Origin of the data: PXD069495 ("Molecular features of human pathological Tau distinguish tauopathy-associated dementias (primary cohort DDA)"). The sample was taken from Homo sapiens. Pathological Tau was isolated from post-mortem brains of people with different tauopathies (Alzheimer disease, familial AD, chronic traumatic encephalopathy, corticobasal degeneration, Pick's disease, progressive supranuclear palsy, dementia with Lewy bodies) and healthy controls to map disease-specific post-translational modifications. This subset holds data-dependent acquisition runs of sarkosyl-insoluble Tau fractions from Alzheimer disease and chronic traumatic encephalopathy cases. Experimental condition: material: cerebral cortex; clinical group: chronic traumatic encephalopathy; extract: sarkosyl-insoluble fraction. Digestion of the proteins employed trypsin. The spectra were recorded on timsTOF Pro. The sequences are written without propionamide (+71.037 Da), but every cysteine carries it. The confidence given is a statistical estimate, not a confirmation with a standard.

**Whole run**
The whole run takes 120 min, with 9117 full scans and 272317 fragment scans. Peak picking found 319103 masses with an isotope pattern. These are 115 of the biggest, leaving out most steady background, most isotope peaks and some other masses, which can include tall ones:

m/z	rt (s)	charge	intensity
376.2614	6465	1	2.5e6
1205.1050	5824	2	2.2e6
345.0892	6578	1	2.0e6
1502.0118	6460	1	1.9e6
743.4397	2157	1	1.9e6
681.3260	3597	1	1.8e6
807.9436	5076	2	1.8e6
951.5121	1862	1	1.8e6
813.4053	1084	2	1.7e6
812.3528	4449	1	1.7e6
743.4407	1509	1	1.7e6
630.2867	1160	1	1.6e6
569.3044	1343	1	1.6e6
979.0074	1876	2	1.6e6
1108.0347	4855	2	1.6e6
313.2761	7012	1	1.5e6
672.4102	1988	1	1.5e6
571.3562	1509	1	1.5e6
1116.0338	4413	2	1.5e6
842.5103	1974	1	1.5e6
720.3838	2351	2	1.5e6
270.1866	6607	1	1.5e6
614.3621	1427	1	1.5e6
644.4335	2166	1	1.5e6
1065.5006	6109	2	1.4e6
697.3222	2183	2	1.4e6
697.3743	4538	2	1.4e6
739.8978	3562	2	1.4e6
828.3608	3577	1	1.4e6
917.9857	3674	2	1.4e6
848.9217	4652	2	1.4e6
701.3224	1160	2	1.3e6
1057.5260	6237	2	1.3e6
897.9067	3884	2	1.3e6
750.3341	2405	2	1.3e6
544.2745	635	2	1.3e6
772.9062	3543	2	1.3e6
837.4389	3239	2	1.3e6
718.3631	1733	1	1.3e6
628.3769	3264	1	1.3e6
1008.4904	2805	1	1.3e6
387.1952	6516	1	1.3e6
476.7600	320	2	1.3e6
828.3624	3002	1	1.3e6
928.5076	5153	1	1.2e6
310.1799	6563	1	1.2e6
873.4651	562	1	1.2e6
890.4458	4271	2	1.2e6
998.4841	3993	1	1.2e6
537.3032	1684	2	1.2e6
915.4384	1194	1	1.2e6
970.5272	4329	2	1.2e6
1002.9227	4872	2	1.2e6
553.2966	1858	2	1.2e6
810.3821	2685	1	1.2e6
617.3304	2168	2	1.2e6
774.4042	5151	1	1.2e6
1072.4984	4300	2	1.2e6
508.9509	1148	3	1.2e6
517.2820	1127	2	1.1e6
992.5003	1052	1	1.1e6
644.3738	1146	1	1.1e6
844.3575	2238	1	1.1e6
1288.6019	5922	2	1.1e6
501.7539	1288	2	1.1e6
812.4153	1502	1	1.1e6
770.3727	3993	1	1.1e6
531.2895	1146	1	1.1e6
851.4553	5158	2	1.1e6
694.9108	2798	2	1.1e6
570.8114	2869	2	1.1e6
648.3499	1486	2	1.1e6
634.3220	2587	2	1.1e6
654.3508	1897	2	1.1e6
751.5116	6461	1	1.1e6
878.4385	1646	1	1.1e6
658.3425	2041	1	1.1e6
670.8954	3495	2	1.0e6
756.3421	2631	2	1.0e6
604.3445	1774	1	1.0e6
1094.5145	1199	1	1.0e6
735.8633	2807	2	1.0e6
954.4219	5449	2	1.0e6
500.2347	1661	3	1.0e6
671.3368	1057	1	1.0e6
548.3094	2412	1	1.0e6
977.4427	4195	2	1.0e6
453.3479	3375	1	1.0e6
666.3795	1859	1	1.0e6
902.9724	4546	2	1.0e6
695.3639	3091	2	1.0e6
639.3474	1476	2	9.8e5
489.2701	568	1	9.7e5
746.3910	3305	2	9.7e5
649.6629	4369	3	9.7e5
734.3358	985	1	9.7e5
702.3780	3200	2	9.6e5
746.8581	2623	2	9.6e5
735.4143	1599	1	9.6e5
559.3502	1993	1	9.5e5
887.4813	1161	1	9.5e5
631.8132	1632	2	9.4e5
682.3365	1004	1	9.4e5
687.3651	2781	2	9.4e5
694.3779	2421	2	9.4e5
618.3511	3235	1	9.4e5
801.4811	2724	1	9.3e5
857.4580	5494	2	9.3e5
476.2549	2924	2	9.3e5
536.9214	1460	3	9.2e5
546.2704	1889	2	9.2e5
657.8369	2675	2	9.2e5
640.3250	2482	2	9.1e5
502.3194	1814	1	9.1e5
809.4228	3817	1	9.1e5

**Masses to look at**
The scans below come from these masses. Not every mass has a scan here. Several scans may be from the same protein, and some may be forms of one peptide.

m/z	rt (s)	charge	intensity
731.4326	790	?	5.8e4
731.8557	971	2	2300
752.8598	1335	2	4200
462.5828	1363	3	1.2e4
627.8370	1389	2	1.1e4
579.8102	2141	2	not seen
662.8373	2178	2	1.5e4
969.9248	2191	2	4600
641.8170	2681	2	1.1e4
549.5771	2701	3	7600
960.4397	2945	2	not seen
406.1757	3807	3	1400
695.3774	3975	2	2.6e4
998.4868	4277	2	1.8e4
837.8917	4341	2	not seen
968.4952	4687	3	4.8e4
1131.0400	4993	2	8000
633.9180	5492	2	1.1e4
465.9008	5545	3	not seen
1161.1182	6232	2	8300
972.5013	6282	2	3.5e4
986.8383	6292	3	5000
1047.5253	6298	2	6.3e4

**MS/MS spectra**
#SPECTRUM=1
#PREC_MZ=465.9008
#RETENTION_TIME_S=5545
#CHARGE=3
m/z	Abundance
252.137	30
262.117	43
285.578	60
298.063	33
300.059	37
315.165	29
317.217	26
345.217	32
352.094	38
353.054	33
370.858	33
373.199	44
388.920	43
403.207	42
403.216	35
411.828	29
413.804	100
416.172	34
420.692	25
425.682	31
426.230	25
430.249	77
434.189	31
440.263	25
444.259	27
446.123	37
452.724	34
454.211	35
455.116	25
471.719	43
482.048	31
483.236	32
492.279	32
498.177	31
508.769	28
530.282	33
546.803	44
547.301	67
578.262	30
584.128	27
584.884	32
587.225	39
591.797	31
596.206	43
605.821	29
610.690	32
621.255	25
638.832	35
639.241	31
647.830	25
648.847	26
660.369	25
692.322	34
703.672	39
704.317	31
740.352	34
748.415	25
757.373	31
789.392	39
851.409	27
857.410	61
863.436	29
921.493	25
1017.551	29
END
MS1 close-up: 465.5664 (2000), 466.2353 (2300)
Peaks accounted for: -
Peptide call: unidentified

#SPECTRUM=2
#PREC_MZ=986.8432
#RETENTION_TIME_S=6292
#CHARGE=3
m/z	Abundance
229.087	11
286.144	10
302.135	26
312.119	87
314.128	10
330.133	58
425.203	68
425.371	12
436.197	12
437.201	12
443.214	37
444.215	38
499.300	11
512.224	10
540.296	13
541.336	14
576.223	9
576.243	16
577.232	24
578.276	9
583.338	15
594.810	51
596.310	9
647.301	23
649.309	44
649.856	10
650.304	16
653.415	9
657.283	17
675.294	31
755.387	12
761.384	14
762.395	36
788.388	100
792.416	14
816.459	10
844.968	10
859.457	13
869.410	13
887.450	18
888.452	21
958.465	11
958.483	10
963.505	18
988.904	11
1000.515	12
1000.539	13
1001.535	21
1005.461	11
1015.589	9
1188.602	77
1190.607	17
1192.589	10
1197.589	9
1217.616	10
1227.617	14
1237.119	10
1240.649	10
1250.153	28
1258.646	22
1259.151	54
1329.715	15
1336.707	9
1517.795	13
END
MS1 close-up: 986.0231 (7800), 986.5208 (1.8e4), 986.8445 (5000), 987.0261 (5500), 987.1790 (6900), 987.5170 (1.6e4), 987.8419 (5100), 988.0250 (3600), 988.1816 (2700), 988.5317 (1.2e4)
Peaks accounted for: 436.197 y(3) +CSR, 578.276 y(5) +AA, 649.309 y(6) +A, 762.395 y(7) +I, 1188.602 y(11), 594.810 y(11)(2+), 1258.646 y(24)(2+), 330.133 b(3) +[+42.0106]-ADT, 443.214 b(4) +L, 1250.153 y(24)-NH3(2+), 312.119 b(3)-H2O, 425.203 b(4)-H2O, 302.135 a(3), 1259.151 y(24)(2+)+i
Peptide call: [+42.0106]-ADTLPSEFDVIVIGTGLPESIIAAACSR
Estimated probability: 90%

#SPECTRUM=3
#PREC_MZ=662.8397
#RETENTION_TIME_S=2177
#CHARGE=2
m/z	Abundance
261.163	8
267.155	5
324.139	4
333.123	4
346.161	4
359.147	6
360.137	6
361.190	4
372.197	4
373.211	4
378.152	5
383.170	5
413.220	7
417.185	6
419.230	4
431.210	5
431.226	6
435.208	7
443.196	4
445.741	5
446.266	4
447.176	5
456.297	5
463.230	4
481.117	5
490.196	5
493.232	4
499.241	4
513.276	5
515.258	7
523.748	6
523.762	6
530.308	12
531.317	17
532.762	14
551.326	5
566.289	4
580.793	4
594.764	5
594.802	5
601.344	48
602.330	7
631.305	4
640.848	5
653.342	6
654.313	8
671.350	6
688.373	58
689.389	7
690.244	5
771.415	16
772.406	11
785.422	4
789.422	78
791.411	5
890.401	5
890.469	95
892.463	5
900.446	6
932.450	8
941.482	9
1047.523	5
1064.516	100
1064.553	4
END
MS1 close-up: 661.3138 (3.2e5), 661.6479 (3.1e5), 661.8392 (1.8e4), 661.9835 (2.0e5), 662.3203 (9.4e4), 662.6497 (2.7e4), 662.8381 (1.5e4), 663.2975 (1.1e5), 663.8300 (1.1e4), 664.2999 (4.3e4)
Peaks accounted for: 530.308 y(4), 601.344 y(5) +A, 688.373 y(6) +S, 789.422 y(7) +T, 890.469 y(8) +T, 445.741 y(8)(2+), 1064.516 y(9) +C, 532.762 y(9)(2+), 261.163 b(2) +FI, 435.208 b(3) +C, 513.276 y(4)-NH3, 671.350 y(6)-NH3, 771.415 y(7)-H2O, 772.406 y(7)-NH3, 523.762 y(9)-H2O(2+), 580.793 y(10)-NH3(2+), 373.211 int(TSAI)
Peptide call: FICTTSAIQNR
Estimated probability: 99%

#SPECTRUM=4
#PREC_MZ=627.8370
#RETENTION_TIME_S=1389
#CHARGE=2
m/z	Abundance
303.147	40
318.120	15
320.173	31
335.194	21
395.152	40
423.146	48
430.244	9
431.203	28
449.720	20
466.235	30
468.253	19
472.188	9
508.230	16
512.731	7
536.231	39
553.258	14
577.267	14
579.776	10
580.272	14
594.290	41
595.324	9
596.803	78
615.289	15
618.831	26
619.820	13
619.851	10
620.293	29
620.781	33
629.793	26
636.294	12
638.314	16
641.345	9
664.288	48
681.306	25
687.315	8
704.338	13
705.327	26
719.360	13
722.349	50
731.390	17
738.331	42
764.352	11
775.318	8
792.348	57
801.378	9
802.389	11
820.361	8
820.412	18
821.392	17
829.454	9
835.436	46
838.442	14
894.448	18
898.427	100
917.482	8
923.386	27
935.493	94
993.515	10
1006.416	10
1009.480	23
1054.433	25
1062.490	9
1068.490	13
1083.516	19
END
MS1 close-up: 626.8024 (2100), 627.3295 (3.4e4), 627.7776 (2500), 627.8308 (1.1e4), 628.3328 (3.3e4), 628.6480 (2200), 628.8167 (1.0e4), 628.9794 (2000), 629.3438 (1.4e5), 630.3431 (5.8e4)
Peaks accounted for: 595.324 y(5), 838.442 y(8) +GSV, 935.493 y(9) +P, 468.253 y(9)(2+), 320.173 b(2) +YR, 731.390 b(7), 894.448 b(8) +Y, 993.515 b(9) +V, 917.482 y(9)-H2O, 303.147 b(2)-NH3, 618.831 p-H2O(2+)
Peptide call: YRPGSVAYVSR
Estimated probability: 99%

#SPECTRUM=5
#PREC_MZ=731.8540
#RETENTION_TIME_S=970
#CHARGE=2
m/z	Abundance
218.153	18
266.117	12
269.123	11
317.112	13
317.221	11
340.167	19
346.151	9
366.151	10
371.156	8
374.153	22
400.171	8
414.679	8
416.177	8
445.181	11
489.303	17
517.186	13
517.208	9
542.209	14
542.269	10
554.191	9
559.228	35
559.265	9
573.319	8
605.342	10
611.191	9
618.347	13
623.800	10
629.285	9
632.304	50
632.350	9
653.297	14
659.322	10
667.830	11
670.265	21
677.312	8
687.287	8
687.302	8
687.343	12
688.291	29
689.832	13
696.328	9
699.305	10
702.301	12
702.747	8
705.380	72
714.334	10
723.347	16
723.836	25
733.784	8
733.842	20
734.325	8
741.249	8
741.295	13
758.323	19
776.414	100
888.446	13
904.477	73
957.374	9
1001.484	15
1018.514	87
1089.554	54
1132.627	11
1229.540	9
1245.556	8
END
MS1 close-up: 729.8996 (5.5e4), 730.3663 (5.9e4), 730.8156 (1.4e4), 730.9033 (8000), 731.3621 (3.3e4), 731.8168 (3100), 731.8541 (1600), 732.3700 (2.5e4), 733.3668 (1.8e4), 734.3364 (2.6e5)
Peaks accounted for: 218.153 y(2) +AK, 317.221 y(3) +V, 489.303 y(5) +TA, 618.347 y(6) +E, 705.380 y(7) +S, 776.414 y(8) +A, 904.477 y(9) +Q, 1018.514 y(10) +N, 1089.554 y(11) +A, 632.304 y(12)(2+) +C, 667.830 y(13)(2+) +A, 696.328 y(14)(2+) +G, 374.153 b(4), 445.181 b(5) +A, 559.228 b(6) +N, 687.287 b(7) +Q, 758.323 b(8) +A, 1245.556 b(13), 1001.484 y(10)-NH3, 623.800 y(12)-NH3(2+), 659.322 y(13)-NH3(2+), 542.209 b(6)-NH3, 670.265 b(7)-NH3, 741.295 b(8)-NH3, 957.374 b(10)-NH3, 723.347 p-NH3(2+), 416.177 int(QASE)
Peptide call: AGACANQASETAVAK
Estimated probability: 99%

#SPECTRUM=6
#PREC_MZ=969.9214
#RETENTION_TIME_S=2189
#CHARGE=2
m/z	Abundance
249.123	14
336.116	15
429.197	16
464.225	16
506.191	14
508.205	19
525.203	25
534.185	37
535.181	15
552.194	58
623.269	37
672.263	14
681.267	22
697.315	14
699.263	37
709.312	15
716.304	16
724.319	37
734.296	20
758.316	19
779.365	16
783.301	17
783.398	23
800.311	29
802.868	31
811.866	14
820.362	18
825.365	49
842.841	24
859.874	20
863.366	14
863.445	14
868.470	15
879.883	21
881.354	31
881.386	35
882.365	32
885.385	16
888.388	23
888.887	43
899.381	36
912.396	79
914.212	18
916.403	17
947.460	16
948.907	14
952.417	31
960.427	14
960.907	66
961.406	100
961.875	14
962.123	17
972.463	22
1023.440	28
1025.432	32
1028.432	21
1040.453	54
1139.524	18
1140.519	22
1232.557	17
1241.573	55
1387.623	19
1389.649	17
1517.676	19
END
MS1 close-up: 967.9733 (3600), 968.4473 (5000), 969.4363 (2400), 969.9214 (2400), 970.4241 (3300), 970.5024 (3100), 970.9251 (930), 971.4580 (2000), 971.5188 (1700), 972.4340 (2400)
Peaks accounted for: 429.197 y(3) +CVH, 623.269 y(5) +GH, 724.319 y(6) +T, 825.365 y(7) +T, 912.396 y(8) +S, 1040.453 y(9) +Q, 1139.524 y(10) +V, 1387.623 y(12) +FT, 859.874 y(15)(2+) +DSE, 888.388 y(16)(2+) +G, 336.116 b(3) +YGD, 552.194 b(5) +SE, 699.263 b(6) +F, 800.311 b(7) +T, 899.381 b(8) +V, 842.841 b(15)(2+), 1023.440 y(9)-NH3, 879.883 y(16)-NH3(2+), 534.185 b(5)-H2O, 881.354 b(8)-H2O, 960.907 p-H2O(2+), 961.406 p-NH3(2+), 249.123 int(FT), 882.365 b(8)-H2O+i, 888.887 y(16)(2+)+i, 1140.519 y(10)+i
Peptide call: YGDSEFTVQSTTGHCVH
Estimated probability: 99%

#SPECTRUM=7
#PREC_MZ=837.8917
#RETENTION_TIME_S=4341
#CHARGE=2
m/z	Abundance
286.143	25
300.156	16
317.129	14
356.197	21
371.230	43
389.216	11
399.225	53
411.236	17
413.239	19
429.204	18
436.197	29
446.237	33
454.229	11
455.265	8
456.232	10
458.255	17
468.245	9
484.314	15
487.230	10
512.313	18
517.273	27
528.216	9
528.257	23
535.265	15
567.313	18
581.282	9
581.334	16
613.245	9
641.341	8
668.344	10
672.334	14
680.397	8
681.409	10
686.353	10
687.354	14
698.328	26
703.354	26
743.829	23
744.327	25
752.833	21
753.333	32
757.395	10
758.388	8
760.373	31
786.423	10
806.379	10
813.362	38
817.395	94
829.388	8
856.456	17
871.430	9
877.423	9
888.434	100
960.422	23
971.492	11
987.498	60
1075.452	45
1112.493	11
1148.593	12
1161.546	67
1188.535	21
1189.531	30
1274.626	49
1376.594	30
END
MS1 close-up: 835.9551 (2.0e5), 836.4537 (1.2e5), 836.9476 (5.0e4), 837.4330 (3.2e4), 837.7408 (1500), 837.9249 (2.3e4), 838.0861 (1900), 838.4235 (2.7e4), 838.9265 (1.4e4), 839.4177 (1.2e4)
Peaks accounted for: 436.197 y(3) +CSR, 535.265 y(4) +V, 698.328 y(5) +Y, 813.362 y(6) +D, 960.422 y(7) +F, 1075.452 y(8) +D, 1188.535 y(9) +L, 1376.594 y(11) +GM, 752.833 y(12)(2+) +Q, 356.197 b(4), 487.230 b(5) +M, 743.829 y(12)-H2O(2+), 317.129 int(QGM), 744.327 y(12)-H2O(2+)+i, 753.333 y(12)(2+)+i, 1189.531 y(9)+i
Peptide call: AVQGMLDFDYVCSR
Estimated probability: 99%
Apparently also in the isolation window: VDAILCVAGGWAGGNAK, 2+, precursor 836.93. Ions: 389.216 y(4), 399.225 b(4), 446.237 y(5), 517.273 y(6), 686.353 b(6), 703.354 y(7), 760.373 y(8), 817.395 y(9), 856.456 b(8), 888.434 y(10), 987.498 y(11), 1161.546 y(12), 1274.626 y(13)

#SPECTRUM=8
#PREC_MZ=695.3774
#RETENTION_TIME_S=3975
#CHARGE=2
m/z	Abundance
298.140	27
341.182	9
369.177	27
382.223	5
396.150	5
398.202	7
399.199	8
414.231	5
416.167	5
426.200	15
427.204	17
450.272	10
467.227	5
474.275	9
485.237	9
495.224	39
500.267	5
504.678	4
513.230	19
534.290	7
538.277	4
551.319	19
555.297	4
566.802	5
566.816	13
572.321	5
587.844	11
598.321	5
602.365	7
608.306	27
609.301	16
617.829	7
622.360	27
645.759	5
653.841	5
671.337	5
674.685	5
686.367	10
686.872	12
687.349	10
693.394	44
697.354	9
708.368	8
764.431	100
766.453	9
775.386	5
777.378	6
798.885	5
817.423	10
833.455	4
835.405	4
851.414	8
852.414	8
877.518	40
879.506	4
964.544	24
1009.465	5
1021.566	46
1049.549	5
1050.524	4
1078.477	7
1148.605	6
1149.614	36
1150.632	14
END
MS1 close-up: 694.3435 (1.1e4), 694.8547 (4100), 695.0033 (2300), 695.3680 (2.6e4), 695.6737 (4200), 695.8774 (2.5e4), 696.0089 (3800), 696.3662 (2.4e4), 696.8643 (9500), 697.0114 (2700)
Peaks accounted for: 693.394 y(6), 764.431 y(7) +A, 877.518 y(8) +I, 964.544 y(9) +S, 566.816 y(11)(2+) +PA, 426.200 b(4), 513.230 b(5) +S, 697.354 b(7) +IA, 495.224 b(5)-H2O, 608.306 b(6)-H2O, 398.202 a(4), 485.237 a(5), 686.367 p-H2O(2+), 686.872 p-H2O(2+)+i
Peptide call: EQPASIAVNFVSK
Estimated probability: 25%
Could also be: EQPASAIVNFVSK (prob. 10%)
These differ by one swap of neighbours.

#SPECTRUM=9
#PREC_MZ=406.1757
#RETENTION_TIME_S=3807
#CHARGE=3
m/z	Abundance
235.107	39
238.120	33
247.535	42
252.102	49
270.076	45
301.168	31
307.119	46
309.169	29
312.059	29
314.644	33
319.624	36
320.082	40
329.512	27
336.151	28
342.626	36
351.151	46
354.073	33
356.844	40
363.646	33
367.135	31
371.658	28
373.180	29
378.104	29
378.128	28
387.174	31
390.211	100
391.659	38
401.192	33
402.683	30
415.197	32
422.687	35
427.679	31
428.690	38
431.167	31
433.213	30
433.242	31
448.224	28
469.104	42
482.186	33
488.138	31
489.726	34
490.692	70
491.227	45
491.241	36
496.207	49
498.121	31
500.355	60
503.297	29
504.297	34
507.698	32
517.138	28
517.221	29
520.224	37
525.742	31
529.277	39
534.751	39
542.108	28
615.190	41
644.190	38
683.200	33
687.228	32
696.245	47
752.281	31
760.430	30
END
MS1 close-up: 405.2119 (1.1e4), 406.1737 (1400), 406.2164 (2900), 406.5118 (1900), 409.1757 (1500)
Peaks accounted for: -
Peptide call: no peptide assigned

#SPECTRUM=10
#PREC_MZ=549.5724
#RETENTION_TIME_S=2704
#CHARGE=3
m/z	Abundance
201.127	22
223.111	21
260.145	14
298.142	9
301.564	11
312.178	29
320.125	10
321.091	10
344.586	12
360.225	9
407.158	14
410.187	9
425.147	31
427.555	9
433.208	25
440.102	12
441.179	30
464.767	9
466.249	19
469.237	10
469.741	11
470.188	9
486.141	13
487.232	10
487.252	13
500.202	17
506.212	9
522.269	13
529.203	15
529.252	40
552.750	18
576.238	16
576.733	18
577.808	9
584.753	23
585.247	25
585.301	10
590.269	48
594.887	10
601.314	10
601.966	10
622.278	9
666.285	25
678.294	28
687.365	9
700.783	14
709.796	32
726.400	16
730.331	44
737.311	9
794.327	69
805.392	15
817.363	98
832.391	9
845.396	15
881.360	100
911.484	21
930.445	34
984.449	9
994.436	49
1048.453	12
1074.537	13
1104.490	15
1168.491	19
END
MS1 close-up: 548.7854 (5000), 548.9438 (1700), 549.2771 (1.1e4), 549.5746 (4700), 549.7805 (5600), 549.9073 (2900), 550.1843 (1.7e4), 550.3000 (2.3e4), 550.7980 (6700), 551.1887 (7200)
Peaks accounted for: 312.178 y(2) +HR, 590.269 y(4) +YD, 737.311 y(5) +M[+15.9949], 794.327 y(6) +G, 881.360 y(7) +S, 441.179 y(7)(2+), 994.436 y(8) +L, 1168.491 y(9) +C, 584.753 y(9)(2+), 666.285 y(10)(2+) +Y, 709.796 y(11)(2+) +S, 730.331 y(6)-CH4SO, 817.363 y(7)-CH4SO, 930.445 y(8)-CH4SO, 1104.490 y(9)-CH4SO, 552.750 y(9)-CH4SO(2+), 576.238 y(9)-NH3(2+), 700.783 y(11)-H2O(2+), 298.142 b(3)-H2O, 201.127 a(2), 425.147 int(SYC)
Peptide call: DLSYCLSGM[+15.9949]YDHR
Estimated probability: 99%

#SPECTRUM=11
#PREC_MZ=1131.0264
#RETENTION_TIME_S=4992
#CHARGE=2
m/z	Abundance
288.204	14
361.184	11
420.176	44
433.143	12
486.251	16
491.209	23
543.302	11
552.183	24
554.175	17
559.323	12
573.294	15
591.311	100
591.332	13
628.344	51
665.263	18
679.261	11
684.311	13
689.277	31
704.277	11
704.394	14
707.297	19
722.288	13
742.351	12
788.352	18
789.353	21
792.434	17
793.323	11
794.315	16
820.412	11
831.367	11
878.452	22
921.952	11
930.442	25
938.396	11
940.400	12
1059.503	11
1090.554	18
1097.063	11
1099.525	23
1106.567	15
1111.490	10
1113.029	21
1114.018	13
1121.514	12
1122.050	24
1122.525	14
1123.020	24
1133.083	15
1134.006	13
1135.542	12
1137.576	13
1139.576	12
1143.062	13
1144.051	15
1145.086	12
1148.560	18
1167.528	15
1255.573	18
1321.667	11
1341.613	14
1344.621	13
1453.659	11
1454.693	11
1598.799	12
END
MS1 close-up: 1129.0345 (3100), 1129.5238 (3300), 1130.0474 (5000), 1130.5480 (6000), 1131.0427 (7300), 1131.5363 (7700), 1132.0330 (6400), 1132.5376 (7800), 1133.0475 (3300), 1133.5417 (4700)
Peaks accounted for: 288.204 y(2) +IR, 591.311 y(5) +SSE, 704.394 y(6) +I, 878.452 y(8) +SS, 1106.567 y(10) +DL, 1321.667 y(12) +QS, 552.183 b(4), 665.263 b(5) +L, 722.288 b(6) +G, 793.323 b(7) +A, 940.400 b(8) +F, 573.294 y(5)-H2O, 704.277 b(6)-H2O, 1122.525 p-NH3(2+), 1123.020 p-NH3(2+)+i
Peptide call: M[+15.9949]EQM[+15.9949]LGAFQSDLSSISSEIR
Estimated probability: 99%

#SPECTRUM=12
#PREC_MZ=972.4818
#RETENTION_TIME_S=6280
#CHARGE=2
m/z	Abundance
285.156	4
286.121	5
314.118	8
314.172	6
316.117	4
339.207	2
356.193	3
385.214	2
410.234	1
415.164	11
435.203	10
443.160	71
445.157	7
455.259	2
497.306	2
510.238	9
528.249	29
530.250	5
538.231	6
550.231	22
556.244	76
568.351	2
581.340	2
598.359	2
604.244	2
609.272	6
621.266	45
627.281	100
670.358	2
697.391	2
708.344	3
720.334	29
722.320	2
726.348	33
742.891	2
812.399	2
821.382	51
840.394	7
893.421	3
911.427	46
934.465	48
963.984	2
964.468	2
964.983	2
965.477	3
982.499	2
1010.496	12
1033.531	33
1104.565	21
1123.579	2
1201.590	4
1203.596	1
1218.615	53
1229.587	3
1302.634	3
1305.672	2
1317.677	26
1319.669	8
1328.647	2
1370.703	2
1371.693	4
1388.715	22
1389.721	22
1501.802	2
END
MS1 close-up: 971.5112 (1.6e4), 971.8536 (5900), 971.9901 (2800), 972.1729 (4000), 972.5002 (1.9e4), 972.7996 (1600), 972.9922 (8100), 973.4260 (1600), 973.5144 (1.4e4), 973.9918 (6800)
Peaks accounted for: 435.203 y(3) +MER, 550.231 y(4) +D, 621.266 y(5) +A, 720.334 y(6) +V, 821.382 y(7) +T, 934.465 y(8) +L, 1033.531 y(9) +V, 1104.565 y(10) +A, 1218.615 y(11) +N, 1317.677 y(12) +V, 1388.715 y(13) +A, 1501.802 y(14) +I, 314.118 b(3) +[-17.0265]-QMA, 443.160 b(4) +E, 556.244 b(5) +I, 627.281 b(6) +A, 726.348 b(7) +V, 840.394 b(8) +N, 911.427 b(9) +A, 1010.496 b(10) +V, 1123.579 b(11) +L, 604.244 y(5)-NH3, 1201.590 y(11)-NH3, 1370.703 y(13)-H2O, 1371.693 y(13)-NH3, 742.891 y(14)-NH3(2+), 538.231 b(5)-H2O, 609.272 b(6)-H2O, 708.344 b(7)-H2O, 893.421 b(9)-H2O, 1305.672 b(13)-H2O, 286.121 a(3), 415.164 a(4), 528.249 a(5), 812.399 a(8), 982.499 a(10), 285.156 int(AVN), 314.172 int(AEI), 356.193 int(AVNA), 1389.721 y(13)+i
Peptide call: [-17.0265]-QMAEIAVNAVLTVADMER
Estimated probability: 99%

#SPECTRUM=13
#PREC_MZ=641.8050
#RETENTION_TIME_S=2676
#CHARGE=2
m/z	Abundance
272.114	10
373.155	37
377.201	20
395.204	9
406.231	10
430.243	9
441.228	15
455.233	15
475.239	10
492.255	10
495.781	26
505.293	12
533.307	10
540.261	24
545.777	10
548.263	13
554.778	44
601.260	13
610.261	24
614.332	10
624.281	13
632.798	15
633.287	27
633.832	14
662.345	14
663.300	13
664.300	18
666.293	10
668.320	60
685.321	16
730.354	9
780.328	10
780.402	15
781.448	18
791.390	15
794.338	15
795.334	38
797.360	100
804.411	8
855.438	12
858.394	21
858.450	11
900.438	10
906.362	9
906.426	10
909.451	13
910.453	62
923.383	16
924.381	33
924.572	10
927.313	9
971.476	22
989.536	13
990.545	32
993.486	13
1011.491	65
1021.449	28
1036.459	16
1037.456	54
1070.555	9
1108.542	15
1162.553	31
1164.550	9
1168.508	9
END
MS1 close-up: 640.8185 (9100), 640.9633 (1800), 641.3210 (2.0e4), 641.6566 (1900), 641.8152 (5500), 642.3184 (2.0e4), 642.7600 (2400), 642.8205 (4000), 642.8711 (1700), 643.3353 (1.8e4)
Peaks accounted for: 377.201 y(3) +AMR, 540.261 y(4) +Y, 668.320 y(5) +Q, 797.360 y(6) +E, 910.453 y(7) +L, 1011.491 y(8) +T, 1108.542 y(9) +P, 554.778 y(9)(2+), 373.155 b(3) +CPT, 780.328 y(6)-NH3, 993.486 y(8)-H2O, 545.777 y(9)-H2O(2+), 632.798 p-H2O(2+), 633.287 p-NH3(2+)
Peptide call: CPTLEQYAMR
Estimated probability: 99%
Apparently also in the isolation window: LMIEMDGTENK, 2+, precursor 640.80. Ions: 663.300 y(6), 794.338 y(7), 923.383 y(8), 1036.459 y(9)

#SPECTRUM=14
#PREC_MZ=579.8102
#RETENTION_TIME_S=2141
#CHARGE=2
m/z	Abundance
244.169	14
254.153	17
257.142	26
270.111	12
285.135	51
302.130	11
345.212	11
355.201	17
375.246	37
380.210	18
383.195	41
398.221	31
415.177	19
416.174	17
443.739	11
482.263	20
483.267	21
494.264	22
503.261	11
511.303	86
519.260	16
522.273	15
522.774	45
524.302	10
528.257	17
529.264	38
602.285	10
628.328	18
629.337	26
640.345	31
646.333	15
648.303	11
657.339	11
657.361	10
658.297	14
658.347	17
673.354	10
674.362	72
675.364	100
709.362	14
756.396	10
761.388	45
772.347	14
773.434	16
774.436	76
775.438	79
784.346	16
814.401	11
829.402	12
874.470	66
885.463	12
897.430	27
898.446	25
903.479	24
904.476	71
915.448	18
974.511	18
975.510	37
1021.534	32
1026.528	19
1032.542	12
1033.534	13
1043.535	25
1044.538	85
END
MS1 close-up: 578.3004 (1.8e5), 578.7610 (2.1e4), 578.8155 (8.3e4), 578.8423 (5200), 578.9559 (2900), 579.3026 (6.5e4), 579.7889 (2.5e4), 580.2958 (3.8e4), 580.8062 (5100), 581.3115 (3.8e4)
Peaks accounted for: 244.169 y(2) +PK, 345.212 y(3) +T, 519.260 y(4) +C, 648.303 y(5) +E, 761.388 y(6) +I, 874.470 y(7) +L, 1021.534 y(8) +F, 285.135 b(2) +HF, 398.221 b(3) +L, 511.303 b(4) +I, 640.345 b(5) +E, 814.401 b(6) +C, 915.448 b(7) +T, 380.210 b(3)-H2O, 897.430 b(7)-H2O, 257.142 a(2)
Peptide call: HFLIECTPK
Estimated probability: 99%

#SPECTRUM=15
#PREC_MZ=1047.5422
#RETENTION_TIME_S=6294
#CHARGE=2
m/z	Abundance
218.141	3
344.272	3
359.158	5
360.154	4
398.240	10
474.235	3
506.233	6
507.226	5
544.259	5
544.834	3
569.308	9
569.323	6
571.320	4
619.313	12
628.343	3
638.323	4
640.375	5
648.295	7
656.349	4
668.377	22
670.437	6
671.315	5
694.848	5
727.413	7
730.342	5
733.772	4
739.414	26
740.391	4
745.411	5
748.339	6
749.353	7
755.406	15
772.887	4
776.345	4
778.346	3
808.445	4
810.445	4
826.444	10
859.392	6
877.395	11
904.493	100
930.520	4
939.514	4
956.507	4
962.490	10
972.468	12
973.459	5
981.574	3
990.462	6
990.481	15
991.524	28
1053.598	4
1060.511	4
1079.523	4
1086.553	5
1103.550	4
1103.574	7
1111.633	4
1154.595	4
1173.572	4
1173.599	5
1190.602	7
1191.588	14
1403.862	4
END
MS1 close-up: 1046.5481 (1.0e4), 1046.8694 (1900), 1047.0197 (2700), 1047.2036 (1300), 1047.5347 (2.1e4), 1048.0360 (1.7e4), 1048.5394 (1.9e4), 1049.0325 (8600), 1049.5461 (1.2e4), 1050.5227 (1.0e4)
Peaks accounted for: 904.493 y(9), 991.524 y(10) +S, 359.158 b(3) +TQE, 506.233 b(4) +F, 619.313 b(5) +I, 748.339 b(6) +E, 877.395 b(7) +E, 990.481 b(8) +L, 1103.550 b(9) +L, 1190.602 b(10) +S, 730.342 b(6)-H2O, 859.392 b(7)-H2O, 972.468 b(8)-H2O, 973.459 b(8)-NH3, 1086.553 b(9)-NH3, 1173.572 b(10)-NH3, 962.490 a(8), 569.308 int(PPFGGL)
Peptide call: TQEFIEELLSPPFGGLVAF
Estimated probability: 90%

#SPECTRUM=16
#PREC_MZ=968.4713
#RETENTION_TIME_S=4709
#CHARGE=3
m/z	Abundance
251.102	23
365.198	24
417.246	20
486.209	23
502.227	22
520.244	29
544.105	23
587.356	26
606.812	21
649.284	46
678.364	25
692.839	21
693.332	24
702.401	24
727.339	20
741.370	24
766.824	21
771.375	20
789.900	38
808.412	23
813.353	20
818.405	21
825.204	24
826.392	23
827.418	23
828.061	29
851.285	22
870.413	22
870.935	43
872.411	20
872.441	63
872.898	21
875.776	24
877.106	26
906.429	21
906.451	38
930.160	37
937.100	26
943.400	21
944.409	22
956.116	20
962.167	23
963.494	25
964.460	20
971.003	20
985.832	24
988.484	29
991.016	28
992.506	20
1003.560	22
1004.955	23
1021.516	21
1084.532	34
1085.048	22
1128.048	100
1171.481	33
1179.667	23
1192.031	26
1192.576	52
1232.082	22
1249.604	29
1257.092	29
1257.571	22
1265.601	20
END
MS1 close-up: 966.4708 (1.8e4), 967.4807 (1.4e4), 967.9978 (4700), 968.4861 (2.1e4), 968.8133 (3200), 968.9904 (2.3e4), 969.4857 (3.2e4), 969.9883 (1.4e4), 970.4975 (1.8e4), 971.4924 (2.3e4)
Peaks accounted for: 417.246 y(3) +LER, 587.356 y(5) +AV, 827.418 y(14)(2+), 870.935 y(15)(2+) +S, 906.451 y(16)(2+) +A, 1084.532 y(19)(2+) +ENI, 1128.048 y(20)(2+) +S, 1192.576 y(21)(2+) +E, 520.244 b(4), 649.284 b(5) +E, 693.332 y(12)-H2O(2+), 818.405 y(14)-H2O(2+), 502.227 b(4)-H2O, 251.102 a(2)
Peptide call: DYIQESENIASLHNQITACDAVLER
Estimated probability: 90%

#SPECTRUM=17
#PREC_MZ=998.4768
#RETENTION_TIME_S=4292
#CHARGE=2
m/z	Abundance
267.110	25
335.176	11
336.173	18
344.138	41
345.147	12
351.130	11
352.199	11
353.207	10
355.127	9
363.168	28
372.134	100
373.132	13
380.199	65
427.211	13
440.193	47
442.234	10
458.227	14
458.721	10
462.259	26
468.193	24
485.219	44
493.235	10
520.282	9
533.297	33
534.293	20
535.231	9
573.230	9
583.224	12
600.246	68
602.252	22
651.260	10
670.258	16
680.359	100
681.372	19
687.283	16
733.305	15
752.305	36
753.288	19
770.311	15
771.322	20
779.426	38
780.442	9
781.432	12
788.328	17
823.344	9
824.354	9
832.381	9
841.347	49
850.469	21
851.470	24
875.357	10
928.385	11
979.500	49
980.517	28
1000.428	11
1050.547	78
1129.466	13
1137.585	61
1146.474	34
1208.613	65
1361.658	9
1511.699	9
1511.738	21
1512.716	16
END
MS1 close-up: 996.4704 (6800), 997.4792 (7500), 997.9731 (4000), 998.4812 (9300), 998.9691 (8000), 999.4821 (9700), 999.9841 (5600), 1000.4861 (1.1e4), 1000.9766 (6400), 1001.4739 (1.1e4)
Peaks accounted for: -
Peptide call: unassigned

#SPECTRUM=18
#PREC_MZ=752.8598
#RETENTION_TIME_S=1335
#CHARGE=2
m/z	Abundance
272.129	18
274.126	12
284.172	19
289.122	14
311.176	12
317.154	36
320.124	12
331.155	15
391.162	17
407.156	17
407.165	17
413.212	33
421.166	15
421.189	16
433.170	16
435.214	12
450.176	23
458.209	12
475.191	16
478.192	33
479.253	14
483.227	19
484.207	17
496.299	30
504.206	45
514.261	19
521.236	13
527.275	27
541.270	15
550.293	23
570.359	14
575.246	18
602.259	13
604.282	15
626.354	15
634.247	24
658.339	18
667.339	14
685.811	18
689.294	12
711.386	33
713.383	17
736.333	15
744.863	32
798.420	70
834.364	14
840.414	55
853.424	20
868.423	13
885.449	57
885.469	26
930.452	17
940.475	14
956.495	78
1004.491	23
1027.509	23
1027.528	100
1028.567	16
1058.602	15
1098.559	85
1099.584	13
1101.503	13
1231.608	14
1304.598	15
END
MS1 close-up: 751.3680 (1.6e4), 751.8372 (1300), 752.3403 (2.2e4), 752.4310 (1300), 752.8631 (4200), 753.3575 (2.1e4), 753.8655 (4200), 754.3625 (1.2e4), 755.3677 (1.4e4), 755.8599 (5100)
Peaks accounted for: 496.299 y(4), 711.386 y(6) +SQ, 798.420 y(7) +S, 885.449 y(8) +S, 956.495 y(9) +A, 1027.528 y(10) +A, 514.261 y(10)(2+), 1098.559 y(11) +A, 407.156 b(4), 478.192 b(5) +A, 868.423 y(8)-NH3, 541.270 y(11)-NH3(2+), 602.259 b(7)-H2O, 689.294 b(8)-H2O
Peptide call: DGAYAAASSSQHLAR
Estimated probability: 99%

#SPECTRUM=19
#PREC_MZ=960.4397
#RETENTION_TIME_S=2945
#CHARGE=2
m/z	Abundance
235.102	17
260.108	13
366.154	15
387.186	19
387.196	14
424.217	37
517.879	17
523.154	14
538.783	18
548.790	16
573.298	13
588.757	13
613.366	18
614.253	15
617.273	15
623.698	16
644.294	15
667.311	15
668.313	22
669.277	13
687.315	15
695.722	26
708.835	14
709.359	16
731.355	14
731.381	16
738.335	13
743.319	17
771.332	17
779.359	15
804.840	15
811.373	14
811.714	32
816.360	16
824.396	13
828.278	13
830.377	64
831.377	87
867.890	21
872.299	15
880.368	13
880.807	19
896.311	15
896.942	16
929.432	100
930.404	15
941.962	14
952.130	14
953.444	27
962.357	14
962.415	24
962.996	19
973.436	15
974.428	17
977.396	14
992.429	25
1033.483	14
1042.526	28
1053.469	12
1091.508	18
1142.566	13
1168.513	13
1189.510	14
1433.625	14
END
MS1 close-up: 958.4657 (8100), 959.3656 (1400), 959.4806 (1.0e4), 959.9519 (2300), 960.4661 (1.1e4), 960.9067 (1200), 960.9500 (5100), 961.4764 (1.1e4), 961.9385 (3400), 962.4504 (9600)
Peaks accounted for: 424.217 y(3) +YNK, 667.311 y(5) +EN, 830.377 y(6) +Y, 929.432 y(7) +V, 1042.526 y(8) +L, 387.186 b(4), 973.436 b(9)-H2O, 974.428 b(9)-NH3
Peptide call: ALDSDM[+15.9949]QTLVYENYNK
Estimated probability: 90%

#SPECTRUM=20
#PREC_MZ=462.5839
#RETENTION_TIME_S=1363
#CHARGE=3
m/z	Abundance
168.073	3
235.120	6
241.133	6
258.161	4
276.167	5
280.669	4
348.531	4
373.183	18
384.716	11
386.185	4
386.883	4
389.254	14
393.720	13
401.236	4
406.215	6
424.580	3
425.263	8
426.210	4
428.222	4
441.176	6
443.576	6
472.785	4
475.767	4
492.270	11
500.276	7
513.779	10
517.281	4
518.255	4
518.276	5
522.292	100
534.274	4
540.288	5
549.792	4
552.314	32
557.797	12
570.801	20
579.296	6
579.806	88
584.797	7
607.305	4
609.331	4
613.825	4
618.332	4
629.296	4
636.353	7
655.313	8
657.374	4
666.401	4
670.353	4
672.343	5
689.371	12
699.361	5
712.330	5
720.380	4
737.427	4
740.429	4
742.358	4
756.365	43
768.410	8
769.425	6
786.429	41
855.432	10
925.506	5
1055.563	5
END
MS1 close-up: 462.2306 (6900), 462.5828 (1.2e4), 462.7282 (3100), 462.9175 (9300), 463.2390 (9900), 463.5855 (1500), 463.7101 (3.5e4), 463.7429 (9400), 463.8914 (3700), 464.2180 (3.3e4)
Peaks accounted for: 276.167 y(2) +TR, 389.254 y(3) +I, 552.314 y(4) +Y, 689.371 y(5) +H, 786.429 y(6) +P, 393.720 y(6)(2+), 522.292 y(8)(2+) +TR, 579.806 y(9)(2+) +D, 636.353 y(10)(2+) +L, 443.576 y(11)(3+) +G, 258.161 y(2)-H2O, 672.343 y(5)-NH3, 768.410 y(6)-H2O, 384.716 y(6)-H2O(2+), 925.506 y(7)-NH3, 513.779 y(8)-NH3(2+), 570.801 y(9)-H2O(2+), 235.120 int(PH), 373.183 int(DTR), 492.270 int(TRPH)
Peptide call: GGLDTRPHYITR
Estimated probability: 99%

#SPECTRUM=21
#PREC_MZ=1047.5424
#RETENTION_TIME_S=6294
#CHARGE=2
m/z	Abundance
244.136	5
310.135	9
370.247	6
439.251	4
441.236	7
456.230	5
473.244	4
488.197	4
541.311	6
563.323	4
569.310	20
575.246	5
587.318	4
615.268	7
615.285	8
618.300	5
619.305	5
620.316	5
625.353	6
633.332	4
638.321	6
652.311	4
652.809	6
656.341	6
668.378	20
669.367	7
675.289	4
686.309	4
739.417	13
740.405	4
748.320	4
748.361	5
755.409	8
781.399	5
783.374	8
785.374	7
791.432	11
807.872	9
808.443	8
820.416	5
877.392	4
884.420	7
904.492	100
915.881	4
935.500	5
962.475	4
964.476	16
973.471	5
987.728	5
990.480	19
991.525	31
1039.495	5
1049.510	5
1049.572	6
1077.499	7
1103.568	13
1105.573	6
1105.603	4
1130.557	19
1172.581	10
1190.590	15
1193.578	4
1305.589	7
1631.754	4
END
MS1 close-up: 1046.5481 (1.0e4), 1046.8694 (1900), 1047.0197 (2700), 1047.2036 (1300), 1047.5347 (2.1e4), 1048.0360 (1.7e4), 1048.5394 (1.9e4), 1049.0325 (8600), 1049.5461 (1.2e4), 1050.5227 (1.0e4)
The same precursor as scan 15 and at about the same time. The peaks in common include scan 15's b(5), b(7), b(8), b(9), b(10), y(9) and y(10).
Peaks accounted for: 563.323 y(6), 904.492 y(9) +PPF, 991.525 y(10) +S, 619.305 b(5), 748.361 b(6) +E, 877.392 b(7) +E, 990.480 b(8) +L, 1103.568 b(9) +L, 1190.590 b(10) +S, 1172.581 b(10)-H2O, 569.310 int(PPFGGL)
Peptide call: TQEFIEELLSPPFGGLVAF
Estimated probability: 90%

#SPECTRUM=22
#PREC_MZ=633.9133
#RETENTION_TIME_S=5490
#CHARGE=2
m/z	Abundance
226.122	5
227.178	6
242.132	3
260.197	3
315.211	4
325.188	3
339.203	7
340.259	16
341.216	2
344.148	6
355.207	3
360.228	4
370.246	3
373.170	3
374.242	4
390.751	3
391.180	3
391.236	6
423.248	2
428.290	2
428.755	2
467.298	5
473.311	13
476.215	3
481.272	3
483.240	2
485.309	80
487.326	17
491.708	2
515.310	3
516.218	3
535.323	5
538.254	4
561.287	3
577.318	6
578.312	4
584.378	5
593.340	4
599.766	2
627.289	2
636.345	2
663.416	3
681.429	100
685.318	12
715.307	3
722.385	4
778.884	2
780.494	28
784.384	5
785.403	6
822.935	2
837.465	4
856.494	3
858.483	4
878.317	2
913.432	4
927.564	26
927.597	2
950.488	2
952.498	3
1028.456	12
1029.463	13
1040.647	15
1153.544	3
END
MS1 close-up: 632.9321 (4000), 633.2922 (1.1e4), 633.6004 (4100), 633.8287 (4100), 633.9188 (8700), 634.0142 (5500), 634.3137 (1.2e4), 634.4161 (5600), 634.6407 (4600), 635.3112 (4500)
Peaks accounted for: 260.197 y(2) +LK, 485.309 y(4) +PQ, 584.378 y(5) +V, 681.429 y(6) +P, 341.216 y(6)(2+), 780.494 y(7) +V, 390.751 y(7)(2+), 927.564 y(8) +F, 1040.647 y(9) +I, 227.178 b(2) +II, 340.259 b(3) +I, 487.326 b(4) +F, 370.246 y(3)-H2O, 467.298 y(4)-H2O, 325.188 int(VPQ), 339.203 int(PQL), 360.228 int(IFV), 374.242 int(IIF), 473.311 int(IIFV), 535.323 int(PVPQL)
Peptide call: IIIFVPVPQLK
Estimated probability: 99%

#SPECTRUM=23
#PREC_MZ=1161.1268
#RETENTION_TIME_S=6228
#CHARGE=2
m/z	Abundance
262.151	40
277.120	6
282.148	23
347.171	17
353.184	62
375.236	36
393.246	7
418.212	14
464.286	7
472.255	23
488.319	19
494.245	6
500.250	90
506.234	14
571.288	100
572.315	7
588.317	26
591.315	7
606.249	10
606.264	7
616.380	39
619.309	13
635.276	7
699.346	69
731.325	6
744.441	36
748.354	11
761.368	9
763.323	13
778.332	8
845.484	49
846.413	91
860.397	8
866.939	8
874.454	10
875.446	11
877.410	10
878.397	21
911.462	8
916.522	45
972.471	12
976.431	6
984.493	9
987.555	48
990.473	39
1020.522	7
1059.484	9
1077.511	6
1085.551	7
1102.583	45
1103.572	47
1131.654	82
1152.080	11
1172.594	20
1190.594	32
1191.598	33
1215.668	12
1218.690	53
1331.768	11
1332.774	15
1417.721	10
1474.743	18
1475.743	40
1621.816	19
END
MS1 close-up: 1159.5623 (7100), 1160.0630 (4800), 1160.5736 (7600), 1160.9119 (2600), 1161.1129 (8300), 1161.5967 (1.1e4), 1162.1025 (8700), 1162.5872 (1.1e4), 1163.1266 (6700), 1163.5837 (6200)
Compared with scan 21, the neutral mass is about 227.17 Da heavier. The peaks in common include scan 21's b(5), b(6), b(7), b(8), b(9) and b(10). Moved by the same mass: scan 21's y(9) to 1131.654 (y(11) here), y(10) to 1218.690 (y(12) here).
Peaks accounted for: 393.246 y(3) +FVK, 464.286 y(4) +A, 1131.654 y(11), 1218.690 y(12) +S, 1331.768 y(13) +L, 506.234 b(4), 619.309 b(5) +I, 748.354 b(6) +E, 877.410 b(7) +E, 990.473 b(8) +L, 1103.572 b(9) +L, 1190.594 b(10) +S, 375.236 y(3)-H2O, 731.325 b(6)-NH3, 972.471 b(8)-H2O, 1085.551 b(9)-H2O, 1172.594 b(10)-H2O, 591.315 a(5), 472.255 int(PFGGL), 1191.598 b(10)+i, 1332.774 y(13)+i
Peptide call: TQEFIEELLSPPFGGLVAFVK
Estimated probability: 90%

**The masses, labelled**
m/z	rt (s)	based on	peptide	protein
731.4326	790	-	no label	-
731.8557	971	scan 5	AGACANQASETAVAK	ACLY
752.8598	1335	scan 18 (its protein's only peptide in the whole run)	DGAYAAASSSQHLAR	FBXL17 (rests on one peptide)
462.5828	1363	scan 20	GGLDTRPHYITR	VPS52
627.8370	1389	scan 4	YRPGSVAYVSR	ACLY
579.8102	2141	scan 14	HFLIECTPK	TNS3
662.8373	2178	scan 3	FICTTSAIQNR	ACLY
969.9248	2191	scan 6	YGDSEFTVQSTTGHCVH	HNRNPF
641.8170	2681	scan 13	CPTLEQYAMR	CCT5
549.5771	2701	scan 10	DLSYCLSGM[+15.9949]YDHR	HNRNPF
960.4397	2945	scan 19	ALDSDM[+15.9949]QTLVYENYNK	VPS51
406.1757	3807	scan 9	no label	-
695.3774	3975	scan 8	EQPASIAVNFVSK (only a guess)	-
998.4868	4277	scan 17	no label	-
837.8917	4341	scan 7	AVQGMLDFDYVCSR	ACLY
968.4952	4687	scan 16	DYIQESENIASLHNQITACDAVLER	VPS52
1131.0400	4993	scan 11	M[+15.9949]EQM[+15.9949]LGAFQSDLSSISSEIR	VPS52
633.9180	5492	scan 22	IIIFVPVPQLK	RPS7
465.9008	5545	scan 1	no label	-
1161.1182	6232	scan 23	TQEFIEELLSPPFGGLVAFVK	VPS52
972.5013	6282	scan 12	[-17.0265]-QMAEIAVNAVLTVADMER	CCT5
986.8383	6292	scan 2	[+42.0106]-ADTLPSEFDVIVIGTGLPESIIAAACSR	CHM
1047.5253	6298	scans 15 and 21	TQEFIEELLSPPFGGLVAF	VPS52

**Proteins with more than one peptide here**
- Scans 3, 4, 5 and 7: 4 peptides of ATP-citrate synthase (ACLY, P53396). These scans cover residues 18-28, 508-521, 652-662 and 761-775 of its 1101 residues.
- Scans 6 and 10: 2 peptides of Heterogeneous nuclear ribonucleoprotein F (HNRNPF, P52597). These scans cover residues 263-292 of its 415 residues.
- Scans 11, 15, 16, 20, 21 and 23: 5 peptides of Vacuolar protein sorting-associated protein 52 homolog (VPS52, Q8N1B4). These scans cover residues 101-145, 500-511 and 597-617 of its 723 residues.
- Scans 12 and 13: 2 peptides of T-complex protein 1 subunit epsilon (CCT5, P48643). These scans cover residues 184-201 and 440-449 of its 541 residues.